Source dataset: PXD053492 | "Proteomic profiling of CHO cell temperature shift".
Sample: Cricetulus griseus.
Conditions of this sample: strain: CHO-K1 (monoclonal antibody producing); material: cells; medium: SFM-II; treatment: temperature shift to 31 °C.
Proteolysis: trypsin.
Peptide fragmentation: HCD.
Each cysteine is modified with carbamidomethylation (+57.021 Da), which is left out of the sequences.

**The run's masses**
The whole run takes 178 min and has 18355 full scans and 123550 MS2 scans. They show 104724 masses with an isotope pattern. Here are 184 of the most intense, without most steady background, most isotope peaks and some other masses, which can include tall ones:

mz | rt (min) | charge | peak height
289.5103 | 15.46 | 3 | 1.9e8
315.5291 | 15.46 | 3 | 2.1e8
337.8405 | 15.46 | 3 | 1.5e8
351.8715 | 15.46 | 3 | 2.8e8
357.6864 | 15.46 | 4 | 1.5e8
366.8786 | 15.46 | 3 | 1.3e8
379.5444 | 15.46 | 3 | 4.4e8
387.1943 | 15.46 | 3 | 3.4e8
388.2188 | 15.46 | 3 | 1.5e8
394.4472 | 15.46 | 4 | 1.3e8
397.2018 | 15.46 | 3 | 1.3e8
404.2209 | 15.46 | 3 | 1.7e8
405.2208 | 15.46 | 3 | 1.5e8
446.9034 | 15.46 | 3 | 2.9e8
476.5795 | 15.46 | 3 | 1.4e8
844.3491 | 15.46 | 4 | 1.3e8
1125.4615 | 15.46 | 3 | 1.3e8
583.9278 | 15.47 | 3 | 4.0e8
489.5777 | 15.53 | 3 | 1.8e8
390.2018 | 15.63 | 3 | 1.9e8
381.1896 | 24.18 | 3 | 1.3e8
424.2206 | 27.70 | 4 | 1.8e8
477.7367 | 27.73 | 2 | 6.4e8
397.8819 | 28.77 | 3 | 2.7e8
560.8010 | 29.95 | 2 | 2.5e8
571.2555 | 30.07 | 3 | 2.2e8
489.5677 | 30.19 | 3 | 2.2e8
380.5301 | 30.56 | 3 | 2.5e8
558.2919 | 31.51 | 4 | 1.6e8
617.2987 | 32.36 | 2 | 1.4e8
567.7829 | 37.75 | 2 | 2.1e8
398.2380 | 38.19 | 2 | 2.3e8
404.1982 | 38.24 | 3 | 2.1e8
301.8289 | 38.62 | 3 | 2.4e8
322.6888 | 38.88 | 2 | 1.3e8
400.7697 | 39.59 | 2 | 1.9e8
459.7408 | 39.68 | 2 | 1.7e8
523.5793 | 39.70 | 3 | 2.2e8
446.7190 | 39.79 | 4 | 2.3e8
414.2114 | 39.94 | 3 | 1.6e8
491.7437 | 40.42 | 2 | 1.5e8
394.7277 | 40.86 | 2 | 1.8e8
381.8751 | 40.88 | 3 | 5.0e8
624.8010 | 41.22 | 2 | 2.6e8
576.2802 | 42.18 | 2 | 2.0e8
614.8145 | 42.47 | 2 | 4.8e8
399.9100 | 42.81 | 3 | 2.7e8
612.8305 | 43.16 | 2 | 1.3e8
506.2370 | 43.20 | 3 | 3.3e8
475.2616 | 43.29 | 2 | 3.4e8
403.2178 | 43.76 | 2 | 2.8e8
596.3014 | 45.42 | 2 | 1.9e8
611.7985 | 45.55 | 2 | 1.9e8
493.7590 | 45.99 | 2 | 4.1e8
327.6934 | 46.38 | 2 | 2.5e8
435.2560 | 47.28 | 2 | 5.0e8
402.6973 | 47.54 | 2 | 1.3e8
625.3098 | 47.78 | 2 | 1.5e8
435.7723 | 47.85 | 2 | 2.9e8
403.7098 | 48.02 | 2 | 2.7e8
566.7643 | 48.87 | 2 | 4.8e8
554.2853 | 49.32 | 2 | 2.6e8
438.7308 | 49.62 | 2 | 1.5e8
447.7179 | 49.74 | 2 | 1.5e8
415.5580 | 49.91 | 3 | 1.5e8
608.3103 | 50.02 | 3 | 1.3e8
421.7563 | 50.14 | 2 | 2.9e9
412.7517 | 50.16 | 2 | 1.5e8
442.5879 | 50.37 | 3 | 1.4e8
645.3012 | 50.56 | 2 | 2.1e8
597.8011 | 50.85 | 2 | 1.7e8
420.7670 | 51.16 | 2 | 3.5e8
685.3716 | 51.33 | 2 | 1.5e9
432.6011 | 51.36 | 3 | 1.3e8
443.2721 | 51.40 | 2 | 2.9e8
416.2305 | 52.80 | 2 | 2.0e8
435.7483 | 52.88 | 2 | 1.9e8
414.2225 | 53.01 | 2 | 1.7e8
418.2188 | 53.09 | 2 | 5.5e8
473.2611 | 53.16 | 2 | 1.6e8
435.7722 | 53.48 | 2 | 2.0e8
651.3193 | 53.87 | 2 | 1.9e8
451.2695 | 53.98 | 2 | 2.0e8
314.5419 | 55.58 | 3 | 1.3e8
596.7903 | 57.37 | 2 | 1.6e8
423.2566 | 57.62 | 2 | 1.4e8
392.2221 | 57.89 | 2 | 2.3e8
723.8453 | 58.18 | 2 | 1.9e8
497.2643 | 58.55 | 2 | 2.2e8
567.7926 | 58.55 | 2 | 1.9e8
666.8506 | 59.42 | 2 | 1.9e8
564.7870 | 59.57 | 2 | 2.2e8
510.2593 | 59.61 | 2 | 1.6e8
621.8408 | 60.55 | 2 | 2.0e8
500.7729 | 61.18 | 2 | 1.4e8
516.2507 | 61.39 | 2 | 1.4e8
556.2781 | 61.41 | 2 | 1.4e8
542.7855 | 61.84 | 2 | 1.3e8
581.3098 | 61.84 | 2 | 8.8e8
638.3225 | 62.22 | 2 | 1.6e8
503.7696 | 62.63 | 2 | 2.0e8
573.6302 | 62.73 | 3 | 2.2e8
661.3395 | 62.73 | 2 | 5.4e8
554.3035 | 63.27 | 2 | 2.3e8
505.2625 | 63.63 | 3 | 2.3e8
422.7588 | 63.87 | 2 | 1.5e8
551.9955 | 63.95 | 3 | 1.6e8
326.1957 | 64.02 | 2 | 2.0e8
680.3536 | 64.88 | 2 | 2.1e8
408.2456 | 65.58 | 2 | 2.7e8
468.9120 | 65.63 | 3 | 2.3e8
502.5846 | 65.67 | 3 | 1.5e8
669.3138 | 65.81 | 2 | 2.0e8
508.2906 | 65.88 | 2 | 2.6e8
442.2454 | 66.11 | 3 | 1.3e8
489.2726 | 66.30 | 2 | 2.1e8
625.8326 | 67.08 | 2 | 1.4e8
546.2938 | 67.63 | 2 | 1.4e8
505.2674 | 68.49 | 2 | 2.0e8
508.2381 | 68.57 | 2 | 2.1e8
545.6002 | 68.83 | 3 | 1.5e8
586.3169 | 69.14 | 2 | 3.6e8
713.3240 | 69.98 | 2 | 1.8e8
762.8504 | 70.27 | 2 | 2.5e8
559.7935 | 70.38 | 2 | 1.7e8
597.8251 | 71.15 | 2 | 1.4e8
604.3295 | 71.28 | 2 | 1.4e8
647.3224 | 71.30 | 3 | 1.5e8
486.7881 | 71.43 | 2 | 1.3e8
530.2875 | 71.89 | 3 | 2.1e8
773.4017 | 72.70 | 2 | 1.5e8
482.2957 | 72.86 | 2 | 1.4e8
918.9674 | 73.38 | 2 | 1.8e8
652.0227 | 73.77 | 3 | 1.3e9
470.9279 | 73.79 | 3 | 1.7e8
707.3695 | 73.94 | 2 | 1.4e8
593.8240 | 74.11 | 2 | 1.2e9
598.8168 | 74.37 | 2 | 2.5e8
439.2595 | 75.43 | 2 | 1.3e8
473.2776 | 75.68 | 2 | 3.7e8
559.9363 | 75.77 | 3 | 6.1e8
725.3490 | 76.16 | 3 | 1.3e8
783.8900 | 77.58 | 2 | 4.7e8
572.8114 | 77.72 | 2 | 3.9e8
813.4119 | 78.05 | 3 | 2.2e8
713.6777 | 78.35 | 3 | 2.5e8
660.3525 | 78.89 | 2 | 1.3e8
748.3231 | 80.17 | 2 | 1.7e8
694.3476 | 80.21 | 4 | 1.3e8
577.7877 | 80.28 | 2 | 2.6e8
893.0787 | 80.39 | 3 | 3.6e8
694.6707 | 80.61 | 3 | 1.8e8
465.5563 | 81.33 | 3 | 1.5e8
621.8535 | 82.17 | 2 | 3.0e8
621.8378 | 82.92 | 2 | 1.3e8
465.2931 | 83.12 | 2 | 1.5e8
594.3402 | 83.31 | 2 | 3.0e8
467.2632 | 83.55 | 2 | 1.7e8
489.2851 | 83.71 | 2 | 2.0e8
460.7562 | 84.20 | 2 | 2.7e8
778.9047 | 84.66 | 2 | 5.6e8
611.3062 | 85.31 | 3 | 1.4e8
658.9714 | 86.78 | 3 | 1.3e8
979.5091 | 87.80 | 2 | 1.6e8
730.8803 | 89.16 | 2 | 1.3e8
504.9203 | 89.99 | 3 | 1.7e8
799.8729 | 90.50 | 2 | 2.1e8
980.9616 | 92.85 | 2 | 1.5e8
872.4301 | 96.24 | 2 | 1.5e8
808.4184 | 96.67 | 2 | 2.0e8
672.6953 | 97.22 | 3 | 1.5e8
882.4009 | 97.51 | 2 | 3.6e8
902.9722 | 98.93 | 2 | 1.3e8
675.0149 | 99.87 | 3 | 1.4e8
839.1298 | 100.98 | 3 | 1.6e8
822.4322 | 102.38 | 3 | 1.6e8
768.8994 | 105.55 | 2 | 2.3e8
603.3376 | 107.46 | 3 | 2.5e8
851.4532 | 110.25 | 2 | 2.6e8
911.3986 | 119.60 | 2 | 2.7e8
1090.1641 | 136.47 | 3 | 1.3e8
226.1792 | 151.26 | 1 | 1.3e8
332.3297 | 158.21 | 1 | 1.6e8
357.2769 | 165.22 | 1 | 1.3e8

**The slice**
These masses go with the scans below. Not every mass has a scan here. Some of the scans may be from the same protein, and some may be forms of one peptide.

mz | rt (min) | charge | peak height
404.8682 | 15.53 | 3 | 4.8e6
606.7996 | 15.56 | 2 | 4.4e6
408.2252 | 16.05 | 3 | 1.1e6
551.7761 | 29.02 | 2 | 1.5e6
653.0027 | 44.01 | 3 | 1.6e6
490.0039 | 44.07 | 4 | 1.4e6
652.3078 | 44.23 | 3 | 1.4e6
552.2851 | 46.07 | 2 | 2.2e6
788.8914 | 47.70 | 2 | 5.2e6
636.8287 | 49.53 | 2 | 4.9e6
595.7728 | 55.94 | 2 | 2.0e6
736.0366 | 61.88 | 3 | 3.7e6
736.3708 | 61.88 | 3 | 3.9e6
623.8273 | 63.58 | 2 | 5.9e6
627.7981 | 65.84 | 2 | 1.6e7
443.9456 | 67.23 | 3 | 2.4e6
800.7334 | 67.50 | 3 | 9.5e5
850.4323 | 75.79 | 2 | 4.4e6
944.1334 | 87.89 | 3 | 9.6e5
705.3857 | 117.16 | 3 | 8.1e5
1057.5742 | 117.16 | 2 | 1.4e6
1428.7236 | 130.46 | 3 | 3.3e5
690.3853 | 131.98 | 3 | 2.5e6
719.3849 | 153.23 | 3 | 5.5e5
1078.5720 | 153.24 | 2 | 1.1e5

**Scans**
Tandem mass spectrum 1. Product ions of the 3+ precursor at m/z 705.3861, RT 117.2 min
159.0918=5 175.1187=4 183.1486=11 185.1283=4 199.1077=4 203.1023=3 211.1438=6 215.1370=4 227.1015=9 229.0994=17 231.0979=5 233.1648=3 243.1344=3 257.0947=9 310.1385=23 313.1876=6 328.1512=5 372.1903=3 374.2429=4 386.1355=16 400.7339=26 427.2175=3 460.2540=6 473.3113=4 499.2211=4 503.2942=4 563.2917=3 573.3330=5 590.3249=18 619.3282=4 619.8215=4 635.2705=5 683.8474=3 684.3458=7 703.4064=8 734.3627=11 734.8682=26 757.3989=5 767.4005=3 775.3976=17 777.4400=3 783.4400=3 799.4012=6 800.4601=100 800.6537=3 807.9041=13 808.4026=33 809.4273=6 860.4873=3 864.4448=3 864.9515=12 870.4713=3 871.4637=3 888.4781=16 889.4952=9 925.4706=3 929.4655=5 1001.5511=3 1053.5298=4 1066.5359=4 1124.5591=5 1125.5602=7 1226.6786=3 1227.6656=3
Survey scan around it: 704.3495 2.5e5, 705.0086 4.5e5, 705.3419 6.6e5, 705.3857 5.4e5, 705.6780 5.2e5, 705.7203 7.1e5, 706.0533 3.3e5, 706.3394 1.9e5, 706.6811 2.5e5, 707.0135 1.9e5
Putative IDs:
* IAQFLSDIPETVPLSTINR, probability 99%
Fragment assignments: 175.1187 y1 | 183.1486 internal IP-CO | 185.1283 b2 | 199.1077 internal PE-CO | 203.1023 internal ET-CO | 211.1438 internal IP | 215.1370 internal TI | 227.1015 internal PE | 231.0979 internal ET | 310.1385 internal PET-H2O | 313.1876 b3 | 328.1512 internal PET | 400.7339 y7++ | 427.2175 internal PETV | 460.2540 b4 | 503.2942 y4 | 573.3330 b5 | 590.3249 y5 | 703.4064 y6 | 775.3976 b7 | 783.4400 y7-NH3 | 800.4601 y7 | 860.4873 a8 | 870.4713 b8-H2O | 871.4637 b8-NH3 | 888.4781 b8 | 1226.6786 y11

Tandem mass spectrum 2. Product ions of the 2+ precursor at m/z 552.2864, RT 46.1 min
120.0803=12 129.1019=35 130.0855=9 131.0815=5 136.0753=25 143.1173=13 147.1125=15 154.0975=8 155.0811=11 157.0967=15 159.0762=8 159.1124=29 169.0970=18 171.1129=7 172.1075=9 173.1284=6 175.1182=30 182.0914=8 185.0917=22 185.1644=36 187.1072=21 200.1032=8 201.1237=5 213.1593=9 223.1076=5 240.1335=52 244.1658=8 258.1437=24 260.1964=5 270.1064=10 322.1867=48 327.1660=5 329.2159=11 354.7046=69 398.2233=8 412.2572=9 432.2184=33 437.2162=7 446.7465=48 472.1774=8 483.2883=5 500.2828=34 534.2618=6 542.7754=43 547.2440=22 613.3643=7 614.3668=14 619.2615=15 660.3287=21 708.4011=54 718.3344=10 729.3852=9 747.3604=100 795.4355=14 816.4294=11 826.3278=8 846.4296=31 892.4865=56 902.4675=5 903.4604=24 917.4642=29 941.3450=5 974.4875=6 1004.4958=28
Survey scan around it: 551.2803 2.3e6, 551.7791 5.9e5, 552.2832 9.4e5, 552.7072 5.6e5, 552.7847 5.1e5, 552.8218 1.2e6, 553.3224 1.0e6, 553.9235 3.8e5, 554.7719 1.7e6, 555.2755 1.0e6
Putative IDs:
* VSAVSIDGAER, probability 99%
Fragment assignments: 159.1124 a2 | 169.0970 b2-H2O | 175.1182 y1 | 187.1072 b2 | 240.1335 b3-H2O | 258.1437 b3 | 432.2184 y4 | 547.2440 y5 | 660.3287 y6 | 747.3604 y7 | 846.4296 y8 | 917.4642 y9 | 1004.4958 y10
Another precursor seems to contribute: VIPSPQAPAPK [z=2] - 147.1125 y1 | 213.1593 b2 | 244.1658 y2 | 412.2572 y4 | 483.2883 y5 | 708.4011 y7 | 795.4355 y8 | 892.4865 y9

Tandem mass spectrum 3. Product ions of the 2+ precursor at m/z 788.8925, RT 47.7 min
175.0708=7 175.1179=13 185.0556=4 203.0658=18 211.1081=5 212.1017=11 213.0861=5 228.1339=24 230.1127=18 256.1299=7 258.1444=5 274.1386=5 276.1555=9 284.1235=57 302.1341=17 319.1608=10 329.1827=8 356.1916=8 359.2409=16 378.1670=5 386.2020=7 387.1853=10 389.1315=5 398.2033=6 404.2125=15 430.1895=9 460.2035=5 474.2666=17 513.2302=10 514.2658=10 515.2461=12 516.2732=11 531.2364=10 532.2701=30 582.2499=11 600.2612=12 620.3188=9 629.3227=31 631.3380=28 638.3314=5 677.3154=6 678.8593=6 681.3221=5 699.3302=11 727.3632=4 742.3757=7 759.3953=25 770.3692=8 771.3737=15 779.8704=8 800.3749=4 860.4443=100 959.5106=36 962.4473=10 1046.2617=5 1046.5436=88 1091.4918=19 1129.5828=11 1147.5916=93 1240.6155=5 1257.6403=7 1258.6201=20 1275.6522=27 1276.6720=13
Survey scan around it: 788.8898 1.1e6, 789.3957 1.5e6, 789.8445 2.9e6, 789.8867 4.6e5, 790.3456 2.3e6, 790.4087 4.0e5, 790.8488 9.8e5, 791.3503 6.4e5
Putative IDs:
* DSVQTSVTQVQQEK, probability 99%
Fragment assignments: 175.0708 a2 | 185.0556 b2-H2O | 203.0658 b2 | 212.1017 internal QT-H2O | 228.1339 internal VQ | 230.1127 internal QT | 258.1444 y2-H2O | 274.1386 a3 | 276.1555 y2 | 284.1235 b3-H2O | 302.1341 b3 | 329.1827 internal VQT | 356.1916 internal QVQ | 386.2020 y3-H2O | 387.1853 y3-NH3 | 404.2125 y3 | 430.1895 b4 | 513.2302 b5-H2O | 514.2658 y4-H2O | 515.2461 y4-NH3 | 531.2364 b5 | 532.2701 y4 | 600.2612 b6-H2O | 629.3227 y11-H2O++ | 631.3380 y5 | 638.3314 y11++ | 678.8593 y12-H2O++ | 699.3302 b7-H2O | 742.3757 y6-NH3 | 759.3953 y6 | 800.3749 b8-H2O | 860.4443 y7 | 959.5106 y8 | 1046.5436 y9 | 1129.5828 y10-H2O | 1147.5916 y10 | 1257.6403 y11-H2O | 1258.6201 y11-NH3 | 1275.6522 y11
Another precursor seems to contribute: SEDGVEGDLGETQSR [z=2] - 175.1179 y1 | 389.1315 b4 | 677.3154 y6 | 962.4473 y9 | 1091.4918 y10

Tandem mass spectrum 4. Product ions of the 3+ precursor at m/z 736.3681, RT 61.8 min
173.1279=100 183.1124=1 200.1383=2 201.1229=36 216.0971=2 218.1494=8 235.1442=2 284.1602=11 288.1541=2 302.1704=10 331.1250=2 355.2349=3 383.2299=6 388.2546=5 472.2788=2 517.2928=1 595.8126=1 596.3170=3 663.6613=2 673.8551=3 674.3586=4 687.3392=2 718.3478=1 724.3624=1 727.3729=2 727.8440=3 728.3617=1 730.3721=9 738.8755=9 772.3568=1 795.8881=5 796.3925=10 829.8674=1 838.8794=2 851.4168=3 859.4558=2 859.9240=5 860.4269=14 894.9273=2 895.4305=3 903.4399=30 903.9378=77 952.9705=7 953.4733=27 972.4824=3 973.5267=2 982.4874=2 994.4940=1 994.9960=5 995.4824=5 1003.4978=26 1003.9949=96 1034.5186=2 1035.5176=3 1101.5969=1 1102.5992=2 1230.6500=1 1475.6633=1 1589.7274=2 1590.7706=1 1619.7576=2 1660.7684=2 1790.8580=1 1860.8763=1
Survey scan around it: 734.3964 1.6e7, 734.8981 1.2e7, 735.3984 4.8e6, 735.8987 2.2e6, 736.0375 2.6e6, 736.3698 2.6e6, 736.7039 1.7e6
Putative IDs: unknown

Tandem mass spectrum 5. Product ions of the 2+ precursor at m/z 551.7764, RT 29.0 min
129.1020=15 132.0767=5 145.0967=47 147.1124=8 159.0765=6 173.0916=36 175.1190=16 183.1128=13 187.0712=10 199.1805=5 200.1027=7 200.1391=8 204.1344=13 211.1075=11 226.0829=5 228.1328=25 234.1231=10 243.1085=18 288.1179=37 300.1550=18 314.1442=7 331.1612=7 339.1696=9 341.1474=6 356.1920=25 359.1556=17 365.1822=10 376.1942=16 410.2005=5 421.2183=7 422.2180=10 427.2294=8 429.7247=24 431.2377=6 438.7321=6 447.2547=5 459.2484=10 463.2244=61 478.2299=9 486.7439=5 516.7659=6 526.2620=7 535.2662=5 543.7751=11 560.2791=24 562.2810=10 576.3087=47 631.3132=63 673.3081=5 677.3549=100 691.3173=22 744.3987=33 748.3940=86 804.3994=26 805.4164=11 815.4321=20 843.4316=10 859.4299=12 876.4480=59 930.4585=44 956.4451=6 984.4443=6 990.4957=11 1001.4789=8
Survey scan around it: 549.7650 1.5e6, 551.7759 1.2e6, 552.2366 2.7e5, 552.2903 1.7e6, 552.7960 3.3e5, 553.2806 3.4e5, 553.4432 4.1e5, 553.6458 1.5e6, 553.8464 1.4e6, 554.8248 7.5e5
Putative IDs:
* TADALAEQQR, probability 99%
Fragment assignments: 145.0967 a2 | 173.0916 b2 | 175.1190 y1 | 288.1179 b3 | 300.1550 internal DAL | 331.1612 a4 | 341.1474 b4-H2O | 359.1556 b4 | 431.2377 y3 | 560.2791 y4 | 631.3132 y5 | 744.3987 y6 | 815.4321 y7 | 930.4585 y8

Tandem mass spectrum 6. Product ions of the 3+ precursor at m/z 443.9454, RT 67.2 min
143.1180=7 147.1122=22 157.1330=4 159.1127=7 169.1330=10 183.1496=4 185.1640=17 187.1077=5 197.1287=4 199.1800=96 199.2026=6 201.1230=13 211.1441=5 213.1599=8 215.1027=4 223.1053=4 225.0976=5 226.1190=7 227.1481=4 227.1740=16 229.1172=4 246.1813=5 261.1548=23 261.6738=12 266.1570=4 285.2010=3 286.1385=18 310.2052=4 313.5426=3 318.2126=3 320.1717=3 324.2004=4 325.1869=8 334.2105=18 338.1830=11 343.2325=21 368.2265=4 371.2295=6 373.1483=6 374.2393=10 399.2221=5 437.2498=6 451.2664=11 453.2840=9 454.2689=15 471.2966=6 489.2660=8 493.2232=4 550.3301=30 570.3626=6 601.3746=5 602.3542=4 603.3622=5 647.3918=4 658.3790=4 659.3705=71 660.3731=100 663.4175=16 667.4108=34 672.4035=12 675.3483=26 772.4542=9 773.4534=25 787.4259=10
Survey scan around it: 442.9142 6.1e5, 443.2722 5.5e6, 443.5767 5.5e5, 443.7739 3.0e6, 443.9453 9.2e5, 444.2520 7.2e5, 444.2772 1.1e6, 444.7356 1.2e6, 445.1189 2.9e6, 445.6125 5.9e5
Putative IDs:
* ISHLVLPVQPVK, probability 99%
Fragment assignments: 147.1122 y1 | 201.1230 b2 | 246.1813 y2 | 320.1717 b3-H2O | 325.1869 internal PVQ | 334.2105 y6++ | 338.1830 b3 | 343.2325 y3 | 437.2498 internal SHLV | 451.2664 b4 | 453.2840 y4-H2O | 454.2689 y4-NH3 | 471.2966 y4 | 550.3301 b5 | 570.3626 y5 | 663.4175 b6 | 667.4108 y6
Another precursor seems to contribute: IIGIDINK [z=2] - 227.1740 b2 | 261.1548 y2 | 374.2393 y3 | 489.2660 y4 | 602.3542 y5 | 659.3705 y6 | 772.4542 y7

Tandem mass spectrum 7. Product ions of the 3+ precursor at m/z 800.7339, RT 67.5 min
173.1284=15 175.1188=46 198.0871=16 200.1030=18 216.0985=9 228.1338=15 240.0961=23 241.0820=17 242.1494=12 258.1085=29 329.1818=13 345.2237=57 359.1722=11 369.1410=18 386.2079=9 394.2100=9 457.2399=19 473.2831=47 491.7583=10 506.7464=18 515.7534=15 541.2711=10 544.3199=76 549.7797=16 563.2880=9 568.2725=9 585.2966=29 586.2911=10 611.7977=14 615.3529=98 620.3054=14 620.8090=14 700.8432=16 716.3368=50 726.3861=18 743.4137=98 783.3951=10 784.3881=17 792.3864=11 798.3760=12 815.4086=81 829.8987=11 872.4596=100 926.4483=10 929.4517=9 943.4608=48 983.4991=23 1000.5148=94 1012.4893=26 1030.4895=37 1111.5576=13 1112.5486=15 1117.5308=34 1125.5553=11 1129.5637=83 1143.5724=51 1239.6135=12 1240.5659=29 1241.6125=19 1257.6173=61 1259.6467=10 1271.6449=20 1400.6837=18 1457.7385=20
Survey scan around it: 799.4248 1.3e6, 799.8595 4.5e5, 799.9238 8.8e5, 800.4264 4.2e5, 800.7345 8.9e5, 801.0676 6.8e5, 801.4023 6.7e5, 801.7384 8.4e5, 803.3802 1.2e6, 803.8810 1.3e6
Putative IDs:
* KEQAQMVQSLQEQEQAAQGLR, probability 99%
Fragment assignments: 175.1188 y1 | 198.0871 internal QS-H2O | 200.1030 internal QA | 216.0985 internal QS | 228.1338 internal VQ | 240.0961 internal EQ-H2O | 242.1494 internal LQ | 258.1085 internal EQ | 329.1818 internal QSL | 345.2237 y3 | 359.1722 internal QMV | 386.2079 b3 | 457.2399 b4 | 473.2831 y4 | 491.7583 y9-H2O++ | 506.7464 b9-H2O++ | 515.7534 b9++ | 544.3199 y5 | 563.2880 b10-H2O++ | 568.2725 b5-NH3 | 585.2966 b5 | 615.3529 y6 | 620.3054 y11-H2O++ | 620.8090 y11-H2O++ M+1 | 700.8432 b12++ | 716.3368 b6 | 726.3861 y7-NH3 | 743.4137 y7 | 784.3881 y14-H2O++ | 798.3760 b7-NH3 | 815.4086 b7 | 872.4596 y8 | 926.4483 b8-NH3 | 943.4608 b8 | 983.4991 y9-NH3 | 1000.5148 y9 | 1012.4893 b9-H2O | 1030.4895 b9 | 1111.5576 y10-H2O | 1112.5486 y10-NH3 | 1125.5553 b10-H2O | 1129.5637 y10 | 1143.5724 b10 | 1239.6135 y11-H2O | 1257.6173 y11 | 1271.6449 b11 | 1400.6837 b12 | 1457.7385 y13

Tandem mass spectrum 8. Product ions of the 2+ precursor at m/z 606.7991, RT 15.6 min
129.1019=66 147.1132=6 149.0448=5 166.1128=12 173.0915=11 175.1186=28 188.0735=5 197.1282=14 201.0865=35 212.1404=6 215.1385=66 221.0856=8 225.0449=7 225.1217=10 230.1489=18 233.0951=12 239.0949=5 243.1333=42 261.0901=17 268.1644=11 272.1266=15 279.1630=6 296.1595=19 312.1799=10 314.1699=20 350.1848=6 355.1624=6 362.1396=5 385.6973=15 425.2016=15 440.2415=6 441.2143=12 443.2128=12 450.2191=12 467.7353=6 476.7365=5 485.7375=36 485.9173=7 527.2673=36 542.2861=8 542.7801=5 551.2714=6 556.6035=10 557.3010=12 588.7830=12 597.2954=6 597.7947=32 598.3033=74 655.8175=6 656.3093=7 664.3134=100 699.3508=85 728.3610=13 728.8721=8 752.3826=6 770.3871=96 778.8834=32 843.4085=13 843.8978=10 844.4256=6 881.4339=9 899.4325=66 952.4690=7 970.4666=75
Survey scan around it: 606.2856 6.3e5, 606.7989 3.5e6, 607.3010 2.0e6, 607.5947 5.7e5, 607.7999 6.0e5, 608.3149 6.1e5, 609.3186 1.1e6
Putative IDs:
* ELAEATASQHR, probability 99%
Fragment assignments: 173.0915 internal AT | 175.1186 y1 | 201.0865 internal AE | 215.1385 a2 | 225.1217 b2-H2O | 243.1333 b2 | 296.1595 b3-H2O | 312.1799 y2 | 314.1699 b3 | 385.6973 y7++ | 425.2016 b4-H2O | 441.2143 y8-H2O++ | 443.2128 b4 | 450.2191 y8++ | 476.7365 y9-H2O++ | 485.7375 y9++ | 527.2673 y4 | 597.7947 parent-H2O++ | 598.3033 y5 | 699.3508 y6 | 752.3826 y7-H2O | 770.3871 y7 | 899.4325 y8 | 970.4666 y9

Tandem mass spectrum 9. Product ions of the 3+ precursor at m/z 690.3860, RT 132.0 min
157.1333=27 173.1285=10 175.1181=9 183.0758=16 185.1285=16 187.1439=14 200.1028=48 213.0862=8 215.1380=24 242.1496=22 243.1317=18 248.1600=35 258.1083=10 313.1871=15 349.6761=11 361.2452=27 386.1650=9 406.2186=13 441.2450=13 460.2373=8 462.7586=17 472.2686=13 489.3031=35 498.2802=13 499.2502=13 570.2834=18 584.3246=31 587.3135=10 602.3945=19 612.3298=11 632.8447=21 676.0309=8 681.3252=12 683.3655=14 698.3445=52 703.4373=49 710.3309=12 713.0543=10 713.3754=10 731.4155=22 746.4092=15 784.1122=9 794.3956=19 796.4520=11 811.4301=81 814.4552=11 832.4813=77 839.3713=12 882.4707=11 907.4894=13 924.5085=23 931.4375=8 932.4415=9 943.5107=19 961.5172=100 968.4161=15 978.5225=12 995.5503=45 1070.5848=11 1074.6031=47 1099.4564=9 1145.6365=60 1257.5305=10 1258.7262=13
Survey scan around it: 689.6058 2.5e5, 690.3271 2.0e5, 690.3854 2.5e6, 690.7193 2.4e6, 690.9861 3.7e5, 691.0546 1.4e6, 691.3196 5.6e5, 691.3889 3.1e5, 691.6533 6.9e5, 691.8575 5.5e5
Putative IDs:
* AQLQEQLLALEETLQITK, probability 99%
Fragment assignments: 157.1333 internal LA-CO | 183.0758 b2-NH3 | 185.1285 internal LA | 200.1028 b2 | 242.1496 internal QL | 243.1317 internal LE | 248.1600 y2 | 258.1083 internal QE | 313.1871 b3 | 361.2452 y3 | 386.1650 internal QEQ | 441.2450 b4 | 489.3031 y4 | 499.2502 internal QLQE | 570.2834 b5 | 602.3945 y5 | 681.3252 b6-NH3 | 698.3445 b6 | 703.4373 y6 | 794.3956 b7-NH3 | 811.4301 b7 | 832.4813 y7 | 907.4894 b8-NH3 | 924.5085 b8 | 943.5107 y8-H2O | 961.5172 y8 | 978.5225 b9-NH3 | 995.5503 b9 | 1074.6031 y9 | 1145.6365 y10 | 1258.7262 y11
Another precursor seems to contribute: TLNASDVLSAMEEMEFQR [z=3] - 175.1181 y1 | 215.1380 b2 | 710.3309 y5 | 839.3713 y6 | 968.4161 y7 | 1099.4564 y8 | 1257.5305 y10

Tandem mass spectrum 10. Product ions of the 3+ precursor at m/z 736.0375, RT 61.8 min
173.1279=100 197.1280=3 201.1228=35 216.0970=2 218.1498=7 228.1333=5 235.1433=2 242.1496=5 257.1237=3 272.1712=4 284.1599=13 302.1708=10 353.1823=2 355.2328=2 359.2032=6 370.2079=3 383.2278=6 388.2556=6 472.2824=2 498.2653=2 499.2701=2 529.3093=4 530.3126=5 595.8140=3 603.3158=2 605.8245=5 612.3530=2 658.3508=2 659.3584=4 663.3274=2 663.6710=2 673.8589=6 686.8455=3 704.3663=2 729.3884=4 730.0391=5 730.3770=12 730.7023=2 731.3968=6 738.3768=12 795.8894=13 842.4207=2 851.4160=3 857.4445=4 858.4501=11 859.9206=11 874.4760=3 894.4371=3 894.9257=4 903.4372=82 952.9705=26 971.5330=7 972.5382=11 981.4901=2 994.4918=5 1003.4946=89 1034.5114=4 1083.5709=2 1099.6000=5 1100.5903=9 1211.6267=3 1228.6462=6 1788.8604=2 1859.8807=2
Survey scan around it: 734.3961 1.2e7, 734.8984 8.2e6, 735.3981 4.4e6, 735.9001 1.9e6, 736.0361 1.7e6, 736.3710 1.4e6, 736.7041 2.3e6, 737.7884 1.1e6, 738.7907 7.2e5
Putative IDs:
* TVTVSQDEGVRPSTTMEGLAK, probability 99%
Fragment assignments: 173.1279 a2 | 201.1228 b2 | 216.0970 internal SQ | 218.1498 y2 | 242.1496 internal GLA | 284.1599 b3-H2O | 302.1708 b3 | 383.2278 b4-H2O | 388.2556 y4 | 595.8140 y11++ | 673.8589 y13++ | 730.0391 parent-H2O+++ | 730.3770 parent-H2O+++ M+1 | 738.3768 y14++ | 795.8894 y15++ | 851.4160 y16-NH3++ | 859.9206 y16++ | 894.4371 y17-H2O++ | 894.9257 y17-NH3++ | 903.4372 y17++ | 952.9705 y18++ | 994.4918 y19-H2O++ | 1003.4946 y19++ | 1034.5114 y10

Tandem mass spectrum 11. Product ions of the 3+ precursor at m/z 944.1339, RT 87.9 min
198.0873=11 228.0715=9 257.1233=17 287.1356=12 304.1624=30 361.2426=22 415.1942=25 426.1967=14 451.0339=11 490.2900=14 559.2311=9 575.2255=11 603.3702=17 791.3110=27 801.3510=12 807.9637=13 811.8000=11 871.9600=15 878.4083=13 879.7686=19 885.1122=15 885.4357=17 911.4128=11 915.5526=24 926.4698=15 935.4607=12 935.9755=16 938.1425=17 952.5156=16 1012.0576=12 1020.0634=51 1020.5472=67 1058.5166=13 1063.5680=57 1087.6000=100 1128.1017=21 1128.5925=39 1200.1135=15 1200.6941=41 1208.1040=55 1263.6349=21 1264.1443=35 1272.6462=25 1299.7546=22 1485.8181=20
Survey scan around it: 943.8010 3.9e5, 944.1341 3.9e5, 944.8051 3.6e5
Putative IDs:
* ASQQCESPAQEKGEVLGDALQLETLK via the M+1 peak, probability 99%
Fragment assignments: 257.1233 internal QQ | 287.1356 b3 | 361.2426 y3 | 415.1942 b4 | 426.1967 internal PAQE | 490.2900 y4 | 575.2255 b5 | 603.3702 y5 | 791.3110 b7 | 915.5526 y8 | 938.1425 parent-NH3+++ | 1020.0634 y19++ | 1063.5680 y20++ | 1087.6000 y10 | 1128.1017 y21++ | 1200.6941 y11 | 1208.1040 y22++ | 1263.6349 y23-NH3++ | 1264.1443 y23-NH3++ M+1 | 1299.7546 y12 | 1485.8181 y14

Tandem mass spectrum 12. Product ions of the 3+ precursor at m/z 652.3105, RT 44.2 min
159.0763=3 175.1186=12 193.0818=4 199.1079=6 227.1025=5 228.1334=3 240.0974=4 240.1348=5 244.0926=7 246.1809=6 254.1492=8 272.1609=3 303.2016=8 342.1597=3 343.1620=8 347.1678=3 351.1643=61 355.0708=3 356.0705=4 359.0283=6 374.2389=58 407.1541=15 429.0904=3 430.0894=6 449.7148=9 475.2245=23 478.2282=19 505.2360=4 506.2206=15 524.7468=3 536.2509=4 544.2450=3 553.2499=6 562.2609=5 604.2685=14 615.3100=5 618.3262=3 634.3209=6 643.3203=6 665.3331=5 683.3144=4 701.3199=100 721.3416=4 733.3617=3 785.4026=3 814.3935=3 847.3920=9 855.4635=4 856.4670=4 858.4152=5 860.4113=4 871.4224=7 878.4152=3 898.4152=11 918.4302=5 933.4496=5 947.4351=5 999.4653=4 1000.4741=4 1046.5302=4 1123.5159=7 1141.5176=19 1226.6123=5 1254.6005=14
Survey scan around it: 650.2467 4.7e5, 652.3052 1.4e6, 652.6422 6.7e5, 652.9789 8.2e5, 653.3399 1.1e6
Putative IDs:
* GGTAGAHLGSSSTGLPEGAGDR, probability 90%
Fragment assignments: 159.0763 internal GT | 175.1186 y1 | 199.1079 internal PE-CO | 227.1025 internal PE | 244.0926 internal AGD | 254.1492 internal TGL-H2O | 272.1609 internal TGL | 342.1597 y7-H2O++ | 347.1678 y3 | 351.1643 y7++ | 475.2245 y5 | 478.2282 y10-NH3++ | 562.2609 b14-H2O++ | 604.2685 y6 | 665.3331 b8 | 683.3144 y7-H2O | 701.3199 y7 | 814.3935 y8 | 871.4224 y9 | 878.4152 b11-H2O | 1123.5159 b14-H2O | 1141.5176 b14 | 1226.6123 a15 | 1254.6005 b15

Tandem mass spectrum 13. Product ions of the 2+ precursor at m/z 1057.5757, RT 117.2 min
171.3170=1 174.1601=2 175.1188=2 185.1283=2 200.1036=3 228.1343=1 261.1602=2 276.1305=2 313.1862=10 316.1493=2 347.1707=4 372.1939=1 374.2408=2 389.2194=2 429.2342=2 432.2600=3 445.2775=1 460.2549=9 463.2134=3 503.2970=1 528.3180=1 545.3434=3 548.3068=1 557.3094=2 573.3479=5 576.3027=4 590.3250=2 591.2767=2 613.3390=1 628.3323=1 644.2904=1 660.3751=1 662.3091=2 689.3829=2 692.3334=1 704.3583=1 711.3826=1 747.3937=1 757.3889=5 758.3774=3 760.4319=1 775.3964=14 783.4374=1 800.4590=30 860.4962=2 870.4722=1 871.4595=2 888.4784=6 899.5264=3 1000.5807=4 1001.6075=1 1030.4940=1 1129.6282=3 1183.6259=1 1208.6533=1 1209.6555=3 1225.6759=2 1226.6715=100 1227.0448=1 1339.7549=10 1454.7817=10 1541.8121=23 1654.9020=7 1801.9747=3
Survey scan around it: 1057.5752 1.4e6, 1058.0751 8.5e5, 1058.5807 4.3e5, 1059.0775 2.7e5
Same neutral mass as scan 1, in a different charge state and at about the same time. Shared peaks include that scan's b4, b7, b8, y1, y4, y5, y7 and y11.
Putative IDs:
* IAQFLSDIPETVPLSTINR, probability 99%
Fragment assignments: 175.1188 y1 | 185.1283 b2 | 200.1036 internal AQ | 228.1343 internal IN | 261.1602 internal FL | 313.1862 b3 | 316.1493 internal LSD | 347.1707 internal AQF | 389.2194 internal QFL | 429.2342 internal LSDI | 432.2600 a4 | 460.2549 b4 | 503.2970 y4 | 590.3250 y5 | 660.3751 b6 | 757.3889 b7-H2O | 758.3774 b7-NH3 | 775.3964 b7 | 783.4374 y7-NH3 | 800.4590 y7 | 870.4722 b8-H2O | 871.4595 b8-NH3 | 888.4784 b8 | 899.5264 y8 | 1000.5807 y9 | 1129.6282 y10 | 1208.6533 y11-H2O | 1209.6555 y11-NH3 | 1226.6715 y11 | 1339.7549 y12 | 1454.7817 y13 | 1541.8121 y14 | 1654.9020 y15 | 1801.9747 y16

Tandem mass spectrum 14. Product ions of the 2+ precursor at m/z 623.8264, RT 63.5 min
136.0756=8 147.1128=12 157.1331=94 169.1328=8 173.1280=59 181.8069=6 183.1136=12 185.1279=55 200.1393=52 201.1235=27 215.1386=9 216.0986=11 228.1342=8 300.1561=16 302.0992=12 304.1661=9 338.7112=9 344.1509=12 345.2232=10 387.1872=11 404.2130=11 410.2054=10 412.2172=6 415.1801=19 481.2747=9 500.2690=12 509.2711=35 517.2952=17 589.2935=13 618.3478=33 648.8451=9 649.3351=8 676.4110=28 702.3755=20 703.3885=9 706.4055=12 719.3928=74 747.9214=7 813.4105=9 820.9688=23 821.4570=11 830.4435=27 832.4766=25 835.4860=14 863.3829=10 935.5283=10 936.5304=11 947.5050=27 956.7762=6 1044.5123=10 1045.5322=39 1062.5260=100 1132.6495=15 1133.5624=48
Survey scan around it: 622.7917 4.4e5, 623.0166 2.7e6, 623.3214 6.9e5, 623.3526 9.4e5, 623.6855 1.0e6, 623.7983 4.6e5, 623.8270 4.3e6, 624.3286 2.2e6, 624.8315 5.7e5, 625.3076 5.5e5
Putative IDs:
* LADDLTTLQEK, probability 99%
Fragment assignments: 147.1128 y1 | 157.1331 a2 | 185.1279 b2 | 215.1386 internal LT | 300.1561 b3 | 302.0992 internal ADD | 387.1872 y3-NH3 | 404.2130 y3 | 415.1801 b4 | 500.2690 y4-NH3 | 517.2952 y4 | 618.3478 y5 | 702.3755 y6-NH3 | 719.3928 y6 | 832.4766 y7 | 947.5050 y8 | 1044.5123 y9-H2O | 1062.5260 y9 | 1133.5624 y10

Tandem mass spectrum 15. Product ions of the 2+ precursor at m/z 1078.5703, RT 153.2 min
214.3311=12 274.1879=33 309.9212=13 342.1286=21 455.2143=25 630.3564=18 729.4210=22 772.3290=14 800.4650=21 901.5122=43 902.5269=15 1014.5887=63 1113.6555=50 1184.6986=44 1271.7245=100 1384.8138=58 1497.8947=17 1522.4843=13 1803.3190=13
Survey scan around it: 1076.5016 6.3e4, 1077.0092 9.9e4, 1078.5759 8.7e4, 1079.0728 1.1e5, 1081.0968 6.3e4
Putative IDs:
* DTTPDELLSAVLTAVLQDVR, probability 99%
Fragment assignments: 274.1879 y2 | 342.1286 internal PDE | 455.2143 internal PDEL | 630.3564 y5 | 729.4210 y6 | 772.3290 b7 | 800.4650 y7 | 901.5122 y8 | 1014.5887 y9 | 1113.6555 y10 | 1184.6986 y11 | 1271.7245 y12 | 1384.8138 y13 | 1497.8947 y14

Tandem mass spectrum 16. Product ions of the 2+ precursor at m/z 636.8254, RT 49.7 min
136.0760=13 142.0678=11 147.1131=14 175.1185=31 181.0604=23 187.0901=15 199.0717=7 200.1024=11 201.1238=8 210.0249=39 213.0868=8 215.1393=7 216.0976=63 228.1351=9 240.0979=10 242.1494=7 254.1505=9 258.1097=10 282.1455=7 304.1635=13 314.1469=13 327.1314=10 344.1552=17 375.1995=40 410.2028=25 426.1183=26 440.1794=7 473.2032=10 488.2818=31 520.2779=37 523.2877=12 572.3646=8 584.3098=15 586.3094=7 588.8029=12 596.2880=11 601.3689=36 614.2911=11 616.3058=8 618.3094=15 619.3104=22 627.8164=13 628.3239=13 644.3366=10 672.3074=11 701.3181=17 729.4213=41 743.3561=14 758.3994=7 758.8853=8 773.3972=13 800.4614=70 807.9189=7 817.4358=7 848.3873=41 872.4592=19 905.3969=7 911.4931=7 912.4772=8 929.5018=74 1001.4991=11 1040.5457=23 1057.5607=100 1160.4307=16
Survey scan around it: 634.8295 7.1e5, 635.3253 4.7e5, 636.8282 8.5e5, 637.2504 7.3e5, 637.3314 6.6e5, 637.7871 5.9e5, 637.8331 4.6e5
Putative IDs:
* SQQEAQLLAER, probability 99%
Fragment assignments: 175.1185 y1 | 199.0717 b2-NH3 | 200.1024 internal AQ | 216.0976 b2 | 240.0979 internal QE-H2O | 242.1494 internal QL | 258.1097 internal QE | 304.1635 y2 | 327.1314 b3-NH3 | 344.1552 b3 | 375.1995 y3 | 473.2032 b4 | 488.2818 y4 | 520.2779 y9-H2O++ | 584.3098 y10-H2O++ | 601.3689 y5 | 627.8164 parent-H2O++ | 628.3239 parent-NH3++ | 729.4213 y6 | 800.4614 y7 | 911.4931 y8-H2O | 912.4772 y8-NH3 | 929.5018 y8 | 1040.5457 y9-NH3 | 1057.5607 y9

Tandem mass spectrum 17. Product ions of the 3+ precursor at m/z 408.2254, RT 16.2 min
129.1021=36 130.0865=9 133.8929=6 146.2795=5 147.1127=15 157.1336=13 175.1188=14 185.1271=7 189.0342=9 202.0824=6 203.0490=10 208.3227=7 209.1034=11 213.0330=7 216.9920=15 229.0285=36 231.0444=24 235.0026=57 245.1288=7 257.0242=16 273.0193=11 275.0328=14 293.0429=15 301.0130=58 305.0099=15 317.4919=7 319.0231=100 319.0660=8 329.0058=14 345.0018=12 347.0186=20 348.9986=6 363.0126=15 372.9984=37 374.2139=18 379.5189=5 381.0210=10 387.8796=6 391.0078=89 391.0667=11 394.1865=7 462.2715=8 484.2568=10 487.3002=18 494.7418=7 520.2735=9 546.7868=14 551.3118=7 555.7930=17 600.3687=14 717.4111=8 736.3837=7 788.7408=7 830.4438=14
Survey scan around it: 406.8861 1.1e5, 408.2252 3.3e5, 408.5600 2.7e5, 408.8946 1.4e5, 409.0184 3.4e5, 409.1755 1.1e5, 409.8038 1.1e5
Putative IDs:
* LAAHNTQLQAR, probability 90%
Fragment assignments: 157.1336 a2 | 175.1188 y1 | 185.1271 b2 | 245.1288 b5-H2O++ | 374.2139 y3 | 484.2568 y8++ | 487.3002 y4 | 546.7868 y10-NH3++ | 736.3837 b7 | 830.4438 y7

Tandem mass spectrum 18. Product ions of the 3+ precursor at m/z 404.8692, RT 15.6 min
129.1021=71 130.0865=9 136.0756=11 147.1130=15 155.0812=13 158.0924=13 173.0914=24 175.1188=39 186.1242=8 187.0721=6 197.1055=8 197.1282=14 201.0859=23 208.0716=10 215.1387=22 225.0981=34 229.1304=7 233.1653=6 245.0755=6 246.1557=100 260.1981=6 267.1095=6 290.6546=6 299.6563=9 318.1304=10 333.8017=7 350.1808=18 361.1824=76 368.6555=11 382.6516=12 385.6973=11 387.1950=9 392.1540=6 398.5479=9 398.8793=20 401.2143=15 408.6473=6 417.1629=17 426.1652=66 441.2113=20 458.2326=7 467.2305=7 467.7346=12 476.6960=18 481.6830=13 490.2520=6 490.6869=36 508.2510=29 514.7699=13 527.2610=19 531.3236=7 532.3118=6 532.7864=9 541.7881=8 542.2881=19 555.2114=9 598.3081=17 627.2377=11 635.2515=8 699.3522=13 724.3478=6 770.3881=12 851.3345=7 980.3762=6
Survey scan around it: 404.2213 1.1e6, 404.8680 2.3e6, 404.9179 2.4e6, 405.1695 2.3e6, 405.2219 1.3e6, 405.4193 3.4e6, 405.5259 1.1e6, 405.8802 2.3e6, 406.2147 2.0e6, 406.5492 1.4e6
The same neutral mass as scan 8, in a different charge state and at about the same time. Shared peaks include scan 8's y1, y4, y5, y6, y7 and y7++.
Putative IDs:
* ELAEATASQHR, probability 99%
Fragment assignments: 158.0924 y1-NH3 | 175.1188 y1 | 215.1387 a2 | 290.6546 y5-H2O++ | 299.6563 y5++ | 350.1808 y6++ | 385.6973 y7++ | 441.2113 y8-H2O++ | 527.2610 y4 | 542.2881 y10++ | 598.3081 y5 | 699.3522 y6 | 770.3881 y7

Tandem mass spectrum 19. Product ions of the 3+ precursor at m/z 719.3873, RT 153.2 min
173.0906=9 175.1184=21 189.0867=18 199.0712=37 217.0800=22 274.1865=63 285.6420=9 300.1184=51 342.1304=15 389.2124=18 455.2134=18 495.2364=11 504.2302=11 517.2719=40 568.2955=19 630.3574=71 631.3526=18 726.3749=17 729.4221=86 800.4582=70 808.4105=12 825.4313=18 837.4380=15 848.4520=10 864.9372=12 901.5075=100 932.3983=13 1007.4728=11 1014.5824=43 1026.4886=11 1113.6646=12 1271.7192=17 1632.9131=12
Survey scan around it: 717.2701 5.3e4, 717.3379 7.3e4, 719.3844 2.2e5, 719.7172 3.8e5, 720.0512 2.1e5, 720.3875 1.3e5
The same neutral mass as scan 15, in a different charge state and at about the same time. Recurring here: scan 15's y2, y5, y6, y7, y8, y9, y10 and y12.
Putative IDs:
* DTTPDELLSAVLTAVLQDVR, probability 99%
Fragment assignments: 173.0906 internal TA | 175.1184 y1 | 189.0867 a2 | 199.0712 b2-H2O | 217.0800 b2 | 274.1865 y2 | 300.1184 b3-H2O | 342.1304 internal PDE | 389.2124 y3 | 455.2134 internal PDEL | 517.2719 y4 | 568.2955 internal PDELL | 630.3574 y5 | 729.4221 y6 | 800.4582 y7 | 901.5075 y8 | 1014.5824 y9 | 1113.6646 y10 | 1271.7192 y12

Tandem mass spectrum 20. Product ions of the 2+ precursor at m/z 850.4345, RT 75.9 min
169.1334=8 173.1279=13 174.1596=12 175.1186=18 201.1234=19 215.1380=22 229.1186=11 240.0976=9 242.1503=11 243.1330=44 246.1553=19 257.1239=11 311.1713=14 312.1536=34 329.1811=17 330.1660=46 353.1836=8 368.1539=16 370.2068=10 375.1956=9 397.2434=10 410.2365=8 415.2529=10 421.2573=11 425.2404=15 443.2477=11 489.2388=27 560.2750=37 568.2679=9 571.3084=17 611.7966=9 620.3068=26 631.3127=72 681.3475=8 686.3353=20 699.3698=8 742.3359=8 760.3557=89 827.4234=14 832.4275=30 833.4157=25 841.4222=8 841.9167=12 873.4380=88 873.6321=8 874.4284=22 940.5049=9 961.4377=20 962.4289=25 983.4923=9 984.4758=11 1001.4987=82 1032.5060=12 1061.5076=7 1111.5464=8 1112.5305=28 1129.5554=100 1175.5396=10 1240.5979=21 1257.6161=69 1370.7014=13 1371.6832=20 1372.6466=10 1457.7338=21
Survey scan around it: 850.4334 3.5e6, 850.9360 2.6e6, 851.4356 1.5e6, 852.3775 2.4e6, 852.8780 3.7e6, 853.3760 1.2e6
Putative IDs:
* LESLQQQLEAANEAR, probability 99%
Fragment assignments: 173.1279 internal SL-CO | 175.1186 y1 | 201.1234 internal SL | 215.1380 a2 | 242.1503 internal LQ | 243.1330 b2 | 246.1553 y2 | 257.1239 internal QQ | 311.1713 internal SLQ-H2O | 312.1536 b3-H2O | 329.1811 internal SLQ | 330.1660 b3 | 370.2068 internal LQQ | 375.1956 y3 | 415.2529 a4 | 425.2404 b4-H2O | 443.2477 b4 | 489.2388 y4 | 560.2750 y5 | 571.3084 b5 | 620.3068 y11-H2O++ | 631.3127 y6 | 681.3475 b6-H2O | 699.3698 b6 | 742.3359 y7-H2O | 760.3557 y7 | 827.4234 b7 | 841.4222 parent-H2O++ | 841.9167 parent-NH3++ | 873.4380 y8 | 940.5049 b8 | 983.4923 y9-H2O | 984.4758 y9-NH3 | 1001.4987 y9 | 1111.5464 y10-H2O | 1112.5305 y10-NH3 | 1129.5554 y10 | 1240.5979 y11-NH3 | 1257.6161 y11 | 1370.7014 y12 | 1457.7338 y13

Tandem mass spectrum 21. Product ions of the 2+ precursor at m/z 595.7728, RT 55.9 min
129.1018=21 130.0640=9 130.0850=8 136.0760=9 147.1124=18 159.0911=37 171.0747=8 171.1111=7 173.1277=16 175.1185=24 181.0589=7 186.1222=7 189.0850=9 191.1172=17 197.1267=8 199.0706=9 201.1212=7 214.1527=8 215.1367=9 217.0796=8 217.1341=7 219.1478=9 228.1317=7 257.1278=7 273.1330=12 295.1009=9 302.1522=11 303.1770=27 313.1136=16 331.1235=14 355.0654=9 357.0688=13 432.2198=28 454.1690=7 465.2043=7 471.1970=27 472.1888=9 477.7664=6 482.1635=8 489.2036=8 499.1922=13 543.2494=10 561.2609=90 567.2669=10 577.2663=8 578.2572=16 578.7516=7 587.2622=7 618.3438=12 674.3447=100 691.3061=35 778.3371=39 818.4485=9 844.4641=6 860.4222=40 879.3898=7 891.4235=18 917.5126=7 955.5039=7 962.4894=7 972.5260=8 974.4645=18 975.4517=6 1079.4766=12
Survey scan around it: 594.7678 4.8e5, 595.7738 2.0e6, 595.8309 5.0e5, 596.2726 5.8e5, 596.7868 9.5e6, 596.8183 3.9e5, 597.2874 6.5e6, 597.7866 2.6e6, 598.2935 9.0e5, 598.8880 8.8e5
Putative IDs:
* ESNWLEEQR, probability 99%
Fragment assignments: 159.0911 Imm-W | 175.1185 y1 | 189.0850 a2 | 199.0706 b2-H2O | 217.0796 b2 | 303.1770 y2 | 313.1136 b3-H2O | 331.1235 b3 | 432.2198 y3 | 499.1922 b4-H2O | 543.2494 y4-H2O | 561.2609 y4 | 587.2622 parent-NH3++ | 674.3447 y5 | 860.4222 y6 | 974.4645 y7

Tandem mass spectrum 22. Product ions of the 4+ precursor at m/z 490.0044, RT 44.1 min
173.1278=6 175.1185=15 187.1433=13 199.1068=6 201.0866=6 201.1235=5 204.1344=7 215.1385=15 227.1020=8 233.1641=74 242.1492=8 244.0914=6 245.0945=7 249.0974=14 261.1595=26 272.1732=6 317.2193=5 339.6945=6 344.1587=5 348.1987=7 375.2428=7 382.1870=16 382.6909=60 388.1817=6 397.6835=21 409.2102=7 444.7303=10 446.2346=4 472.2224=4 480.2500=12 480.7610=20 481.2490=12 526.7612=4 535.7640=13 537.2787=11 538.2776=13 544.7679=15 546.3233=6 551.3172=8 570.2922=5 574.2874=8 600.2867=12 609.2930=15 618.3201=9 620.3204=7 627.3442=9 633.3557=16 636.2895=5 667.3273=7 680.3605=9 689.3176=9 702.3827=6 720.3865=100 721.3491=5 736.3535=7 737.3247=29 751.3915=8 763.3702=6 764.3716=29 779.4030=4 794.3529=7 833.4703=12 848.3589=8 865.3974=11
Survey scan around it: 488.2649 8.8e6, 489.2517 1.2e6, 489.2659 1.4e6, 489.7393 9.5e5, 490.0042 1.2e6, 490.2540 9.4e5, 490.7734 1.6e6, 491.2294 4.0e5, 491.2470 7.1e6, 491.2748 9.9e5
Putative IDs:
* LKEQQLEEAAKDQEAAR, probability 99%
Fragment assignments: 175.1185 y1 | 409.2102 y7++ | 444.7303 y8++ | 446.2346 y4 | 480.2500 y9++ | 526.7612 b9-NH3++ | 535.7640 y10-H2O++ | 544.7679 y10++ | 574.2874 y5 | 600.2867 y11-H2O++ | 609.2930 y11++ | 627.3442 b5 | 689.3176 y6 | 721.3491 y13-NH3++
Another precursor seems to contribute: FLSSAAAVSK [z=2] - 261.1595 b2 | 546.3233 y6 | 633.3557 y7 | 720.3865 y8 | 833.4703 y9

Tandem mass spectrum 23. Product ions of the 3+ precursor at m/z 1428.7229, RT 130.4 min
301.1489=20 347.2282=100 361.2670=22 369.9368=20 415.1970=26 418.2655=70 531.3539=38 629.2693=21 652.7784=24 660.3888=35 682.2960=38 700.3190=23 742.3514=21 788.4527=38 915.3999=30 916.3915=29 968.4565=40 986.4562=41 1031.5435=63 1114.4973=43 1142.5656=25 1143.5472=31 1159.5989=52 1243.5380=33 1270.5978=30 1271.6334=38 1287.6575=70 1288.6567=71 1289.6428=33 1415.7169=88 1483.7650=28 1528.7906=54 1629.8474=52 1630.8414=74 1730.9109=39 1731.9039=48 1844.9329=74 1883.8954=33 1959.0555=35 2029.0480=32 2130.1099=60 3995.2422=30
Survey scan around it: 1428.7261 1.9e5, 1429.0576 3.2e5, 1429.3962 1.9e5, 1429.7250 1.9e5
Putative IDs:
* EELEQASQAQGAQLTAQVASLTALNTTLQQQQDQELASLK via the M+1 peak, probability 90%
* EELEQASQAQGAQLTAQ(+0.98)VASLTALNTTLQQQQDQELASLK, probability 5%
A deamidated peptide is hard to tell from a heavier isotope of the unmodified one.
Fragment assignments, taking the likeliest candidate: 301.1489 internal TAQ | 347.2282 y3 | 415.1970 internal QASQ | 418.2655 y4 | 531.3539 y5 | 629.2693 b5 | 660.3888 y6 | 682.2960 b6-H2O | 700.3190 b6 | 788.4527 y7 | 915.3999 b8 | 986.4562 b9 | 1031.5435 y9 | 1114.4973 b10 | 1142.5656 y10-NH3 | 1159.5989 y10 | 1287.6575 y11 | 1288.6567 y11 M+1 | 1415.7169 y12 | 1528.7906 y13 | 1629.8474 y14 | 1630.8414 y14 M+1 | 1730.9109 y15 | 1731.9039 y15 M+1 | 1844.9329 y16 | 2029.0480 y18 | 2130.1099 y19

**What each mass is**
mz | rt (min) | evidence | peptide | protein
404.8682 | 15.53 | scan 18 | ELAEATASQHR | Nuclear mitotic apparatus protein 1 (A0A8C2MUW6)
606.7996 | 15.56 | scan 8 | ELAEATASQHR | Nuclear mitotic apparatus protein 1 (A0A8C2MUW6)
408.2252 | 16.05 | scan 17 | LAAHNTQLQAR | Nuclear mitotic apparatus protein 1 (A0A8C2MUW6)
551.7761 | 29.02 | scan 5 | TADALAEQQR | Nuclear mitotic apparatus protein 1 (A0A8C2MUW6)
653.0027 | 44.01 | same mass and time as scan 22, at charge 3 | LKEQQLEEAAKDQEAAR | Nuclear mitotic apparatus protein 1 (A0A8C2MUW6)
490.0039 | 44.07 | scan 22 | LKEQQLEEAAKDQEAAR | Nuclear mitotic apparatus protein 1 (A0A8C2MUW6)
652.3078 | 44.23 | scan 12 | GGTAGAHLGSSSTGLPEGAGDR | Torsin-1A-interacting protein 1 (G3H7J2)
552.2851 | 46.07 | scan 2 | VSAVSIDGAER | Torsin-1A-interacting protein 1 (G3H7J2)
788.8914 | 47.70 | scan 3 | DSVQTSVTQVQQEK | Nuclear mitotic apparatus protein 1 (A0A8C2MUW6)
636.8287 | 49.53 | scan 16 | SQQEAQLLAER | Nuclear mitotic apparatus protein 1 (A0A8C2MUW6)
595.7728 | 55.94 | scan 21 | ESNWLEEQR | Nuclear mitotic apparatus protein 1 (A0A8C2MUW6)
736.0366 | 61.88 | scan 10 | TVTVSQDEGVRPSTTMEGLAK | LOW QUALITY PROTEIN: 3-ketoacyl-CoA thiolase B, peroxisomal isoform X2 (A0A9J7G0A4)
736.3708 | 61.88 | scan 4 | unassigned | -
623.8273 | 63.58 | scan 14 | LADDLTTLQEK | Nuclear mitotic apparatus protein 1 (A0A8C2MUW6)
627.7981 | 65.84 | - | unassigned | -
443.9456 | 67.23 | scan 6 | ISHLVLPVQPVK | Torsin-1A-interacting protein 1 (G3H7J2)
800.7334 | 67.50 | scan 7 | KEQAQMVQSLQEQEQAAQGLR | Nuclear mitotic apparatus protein 1 (A0A8C2MUW6)
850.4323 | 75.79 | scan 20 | LESLQQQLEAANEAR | Nuclear mitotic apparatus protein 1 (A0A8C2MUW6)
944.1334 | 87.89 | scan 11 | ASQQCESPAQEKGEVLGDALQLETLK via the M+1 peak | Nuclear mitotic apparatus protein 1 (A0A8C2MUW6)
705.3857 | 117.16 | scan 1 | IAQFLSDIPETVPLSTINR | LOW QUALITY PROTEIN: 3-ketoacyl-CoA thiolase B, peroxisomal isoform X2 (A0A9J7G0A4)
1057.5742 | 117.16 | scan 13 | IAQFLSDIPETVPLSTINR | LOW QUALITY PROTEIN: 3-ketoacyl-CoA thiolase B, peroxisomal isoform X2 (A0A9J7G0A4)
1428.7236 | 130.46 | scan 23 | EELEQASQAQGAQLTAQVASLTALNTTLQQQQDQELASLK via the M+1 peak | Nuclear mitotic apparatus protein 1 (A0A8C2MUW6)
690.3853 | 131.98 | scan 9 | AQLQEQLLALEETLQITK | Nuclear mitotic apparatus protein 1 (A0A8C2MUW6)
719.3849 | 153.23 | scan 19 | DTTPDELLSAVLTAVLQDVR | LOW QUALITY PROTEIN: 3-ketoacyl-CoA thiolase B, peroxisomal isoform X2 (A0A9J7G0A4)
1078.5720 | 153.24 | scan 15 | DTTPDELLSAVLTAVLQDVR | LOW QUALITY PROTEIN: 3-ketoacyl-CoA thiolase B, peroxisomal isoform X2 (A0A9J7G0A4)

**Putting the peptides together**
- Scans 1, 10, 13, 15 and 19: 3 peptides of LOW QUALITY PROTEIN: 3-ketoacyl-CoA thiolase B, peroxisomal isoform X2 (LOC100754813, A0A9J7G0A4). These scans cover residues 58-77, 103-121 and 239-259 of its 424 residues.
- Scans 2, 6 and 12: 3 peptides of Torsin-1A-interacting protein 1 (LOC100755074, G3H7J2). These scans cover residues 134-155, 334-344 and 459-470 of its 479 residues.
- Scans 3, 5, 7, 8, 9, 11, 14, 16, 17, 18, 20, 21, 22 and 23: 13 peptides of Nuclear mitotic apparatus protein 1 (A0A8C2MUW6). These scans cover residues 392-417, 423-433, 442-452, 481-520, 525-545, 557-573, 612-640, 693-710, 720-729, 783-793, 888-898 and 938-946 of its 2110 residues.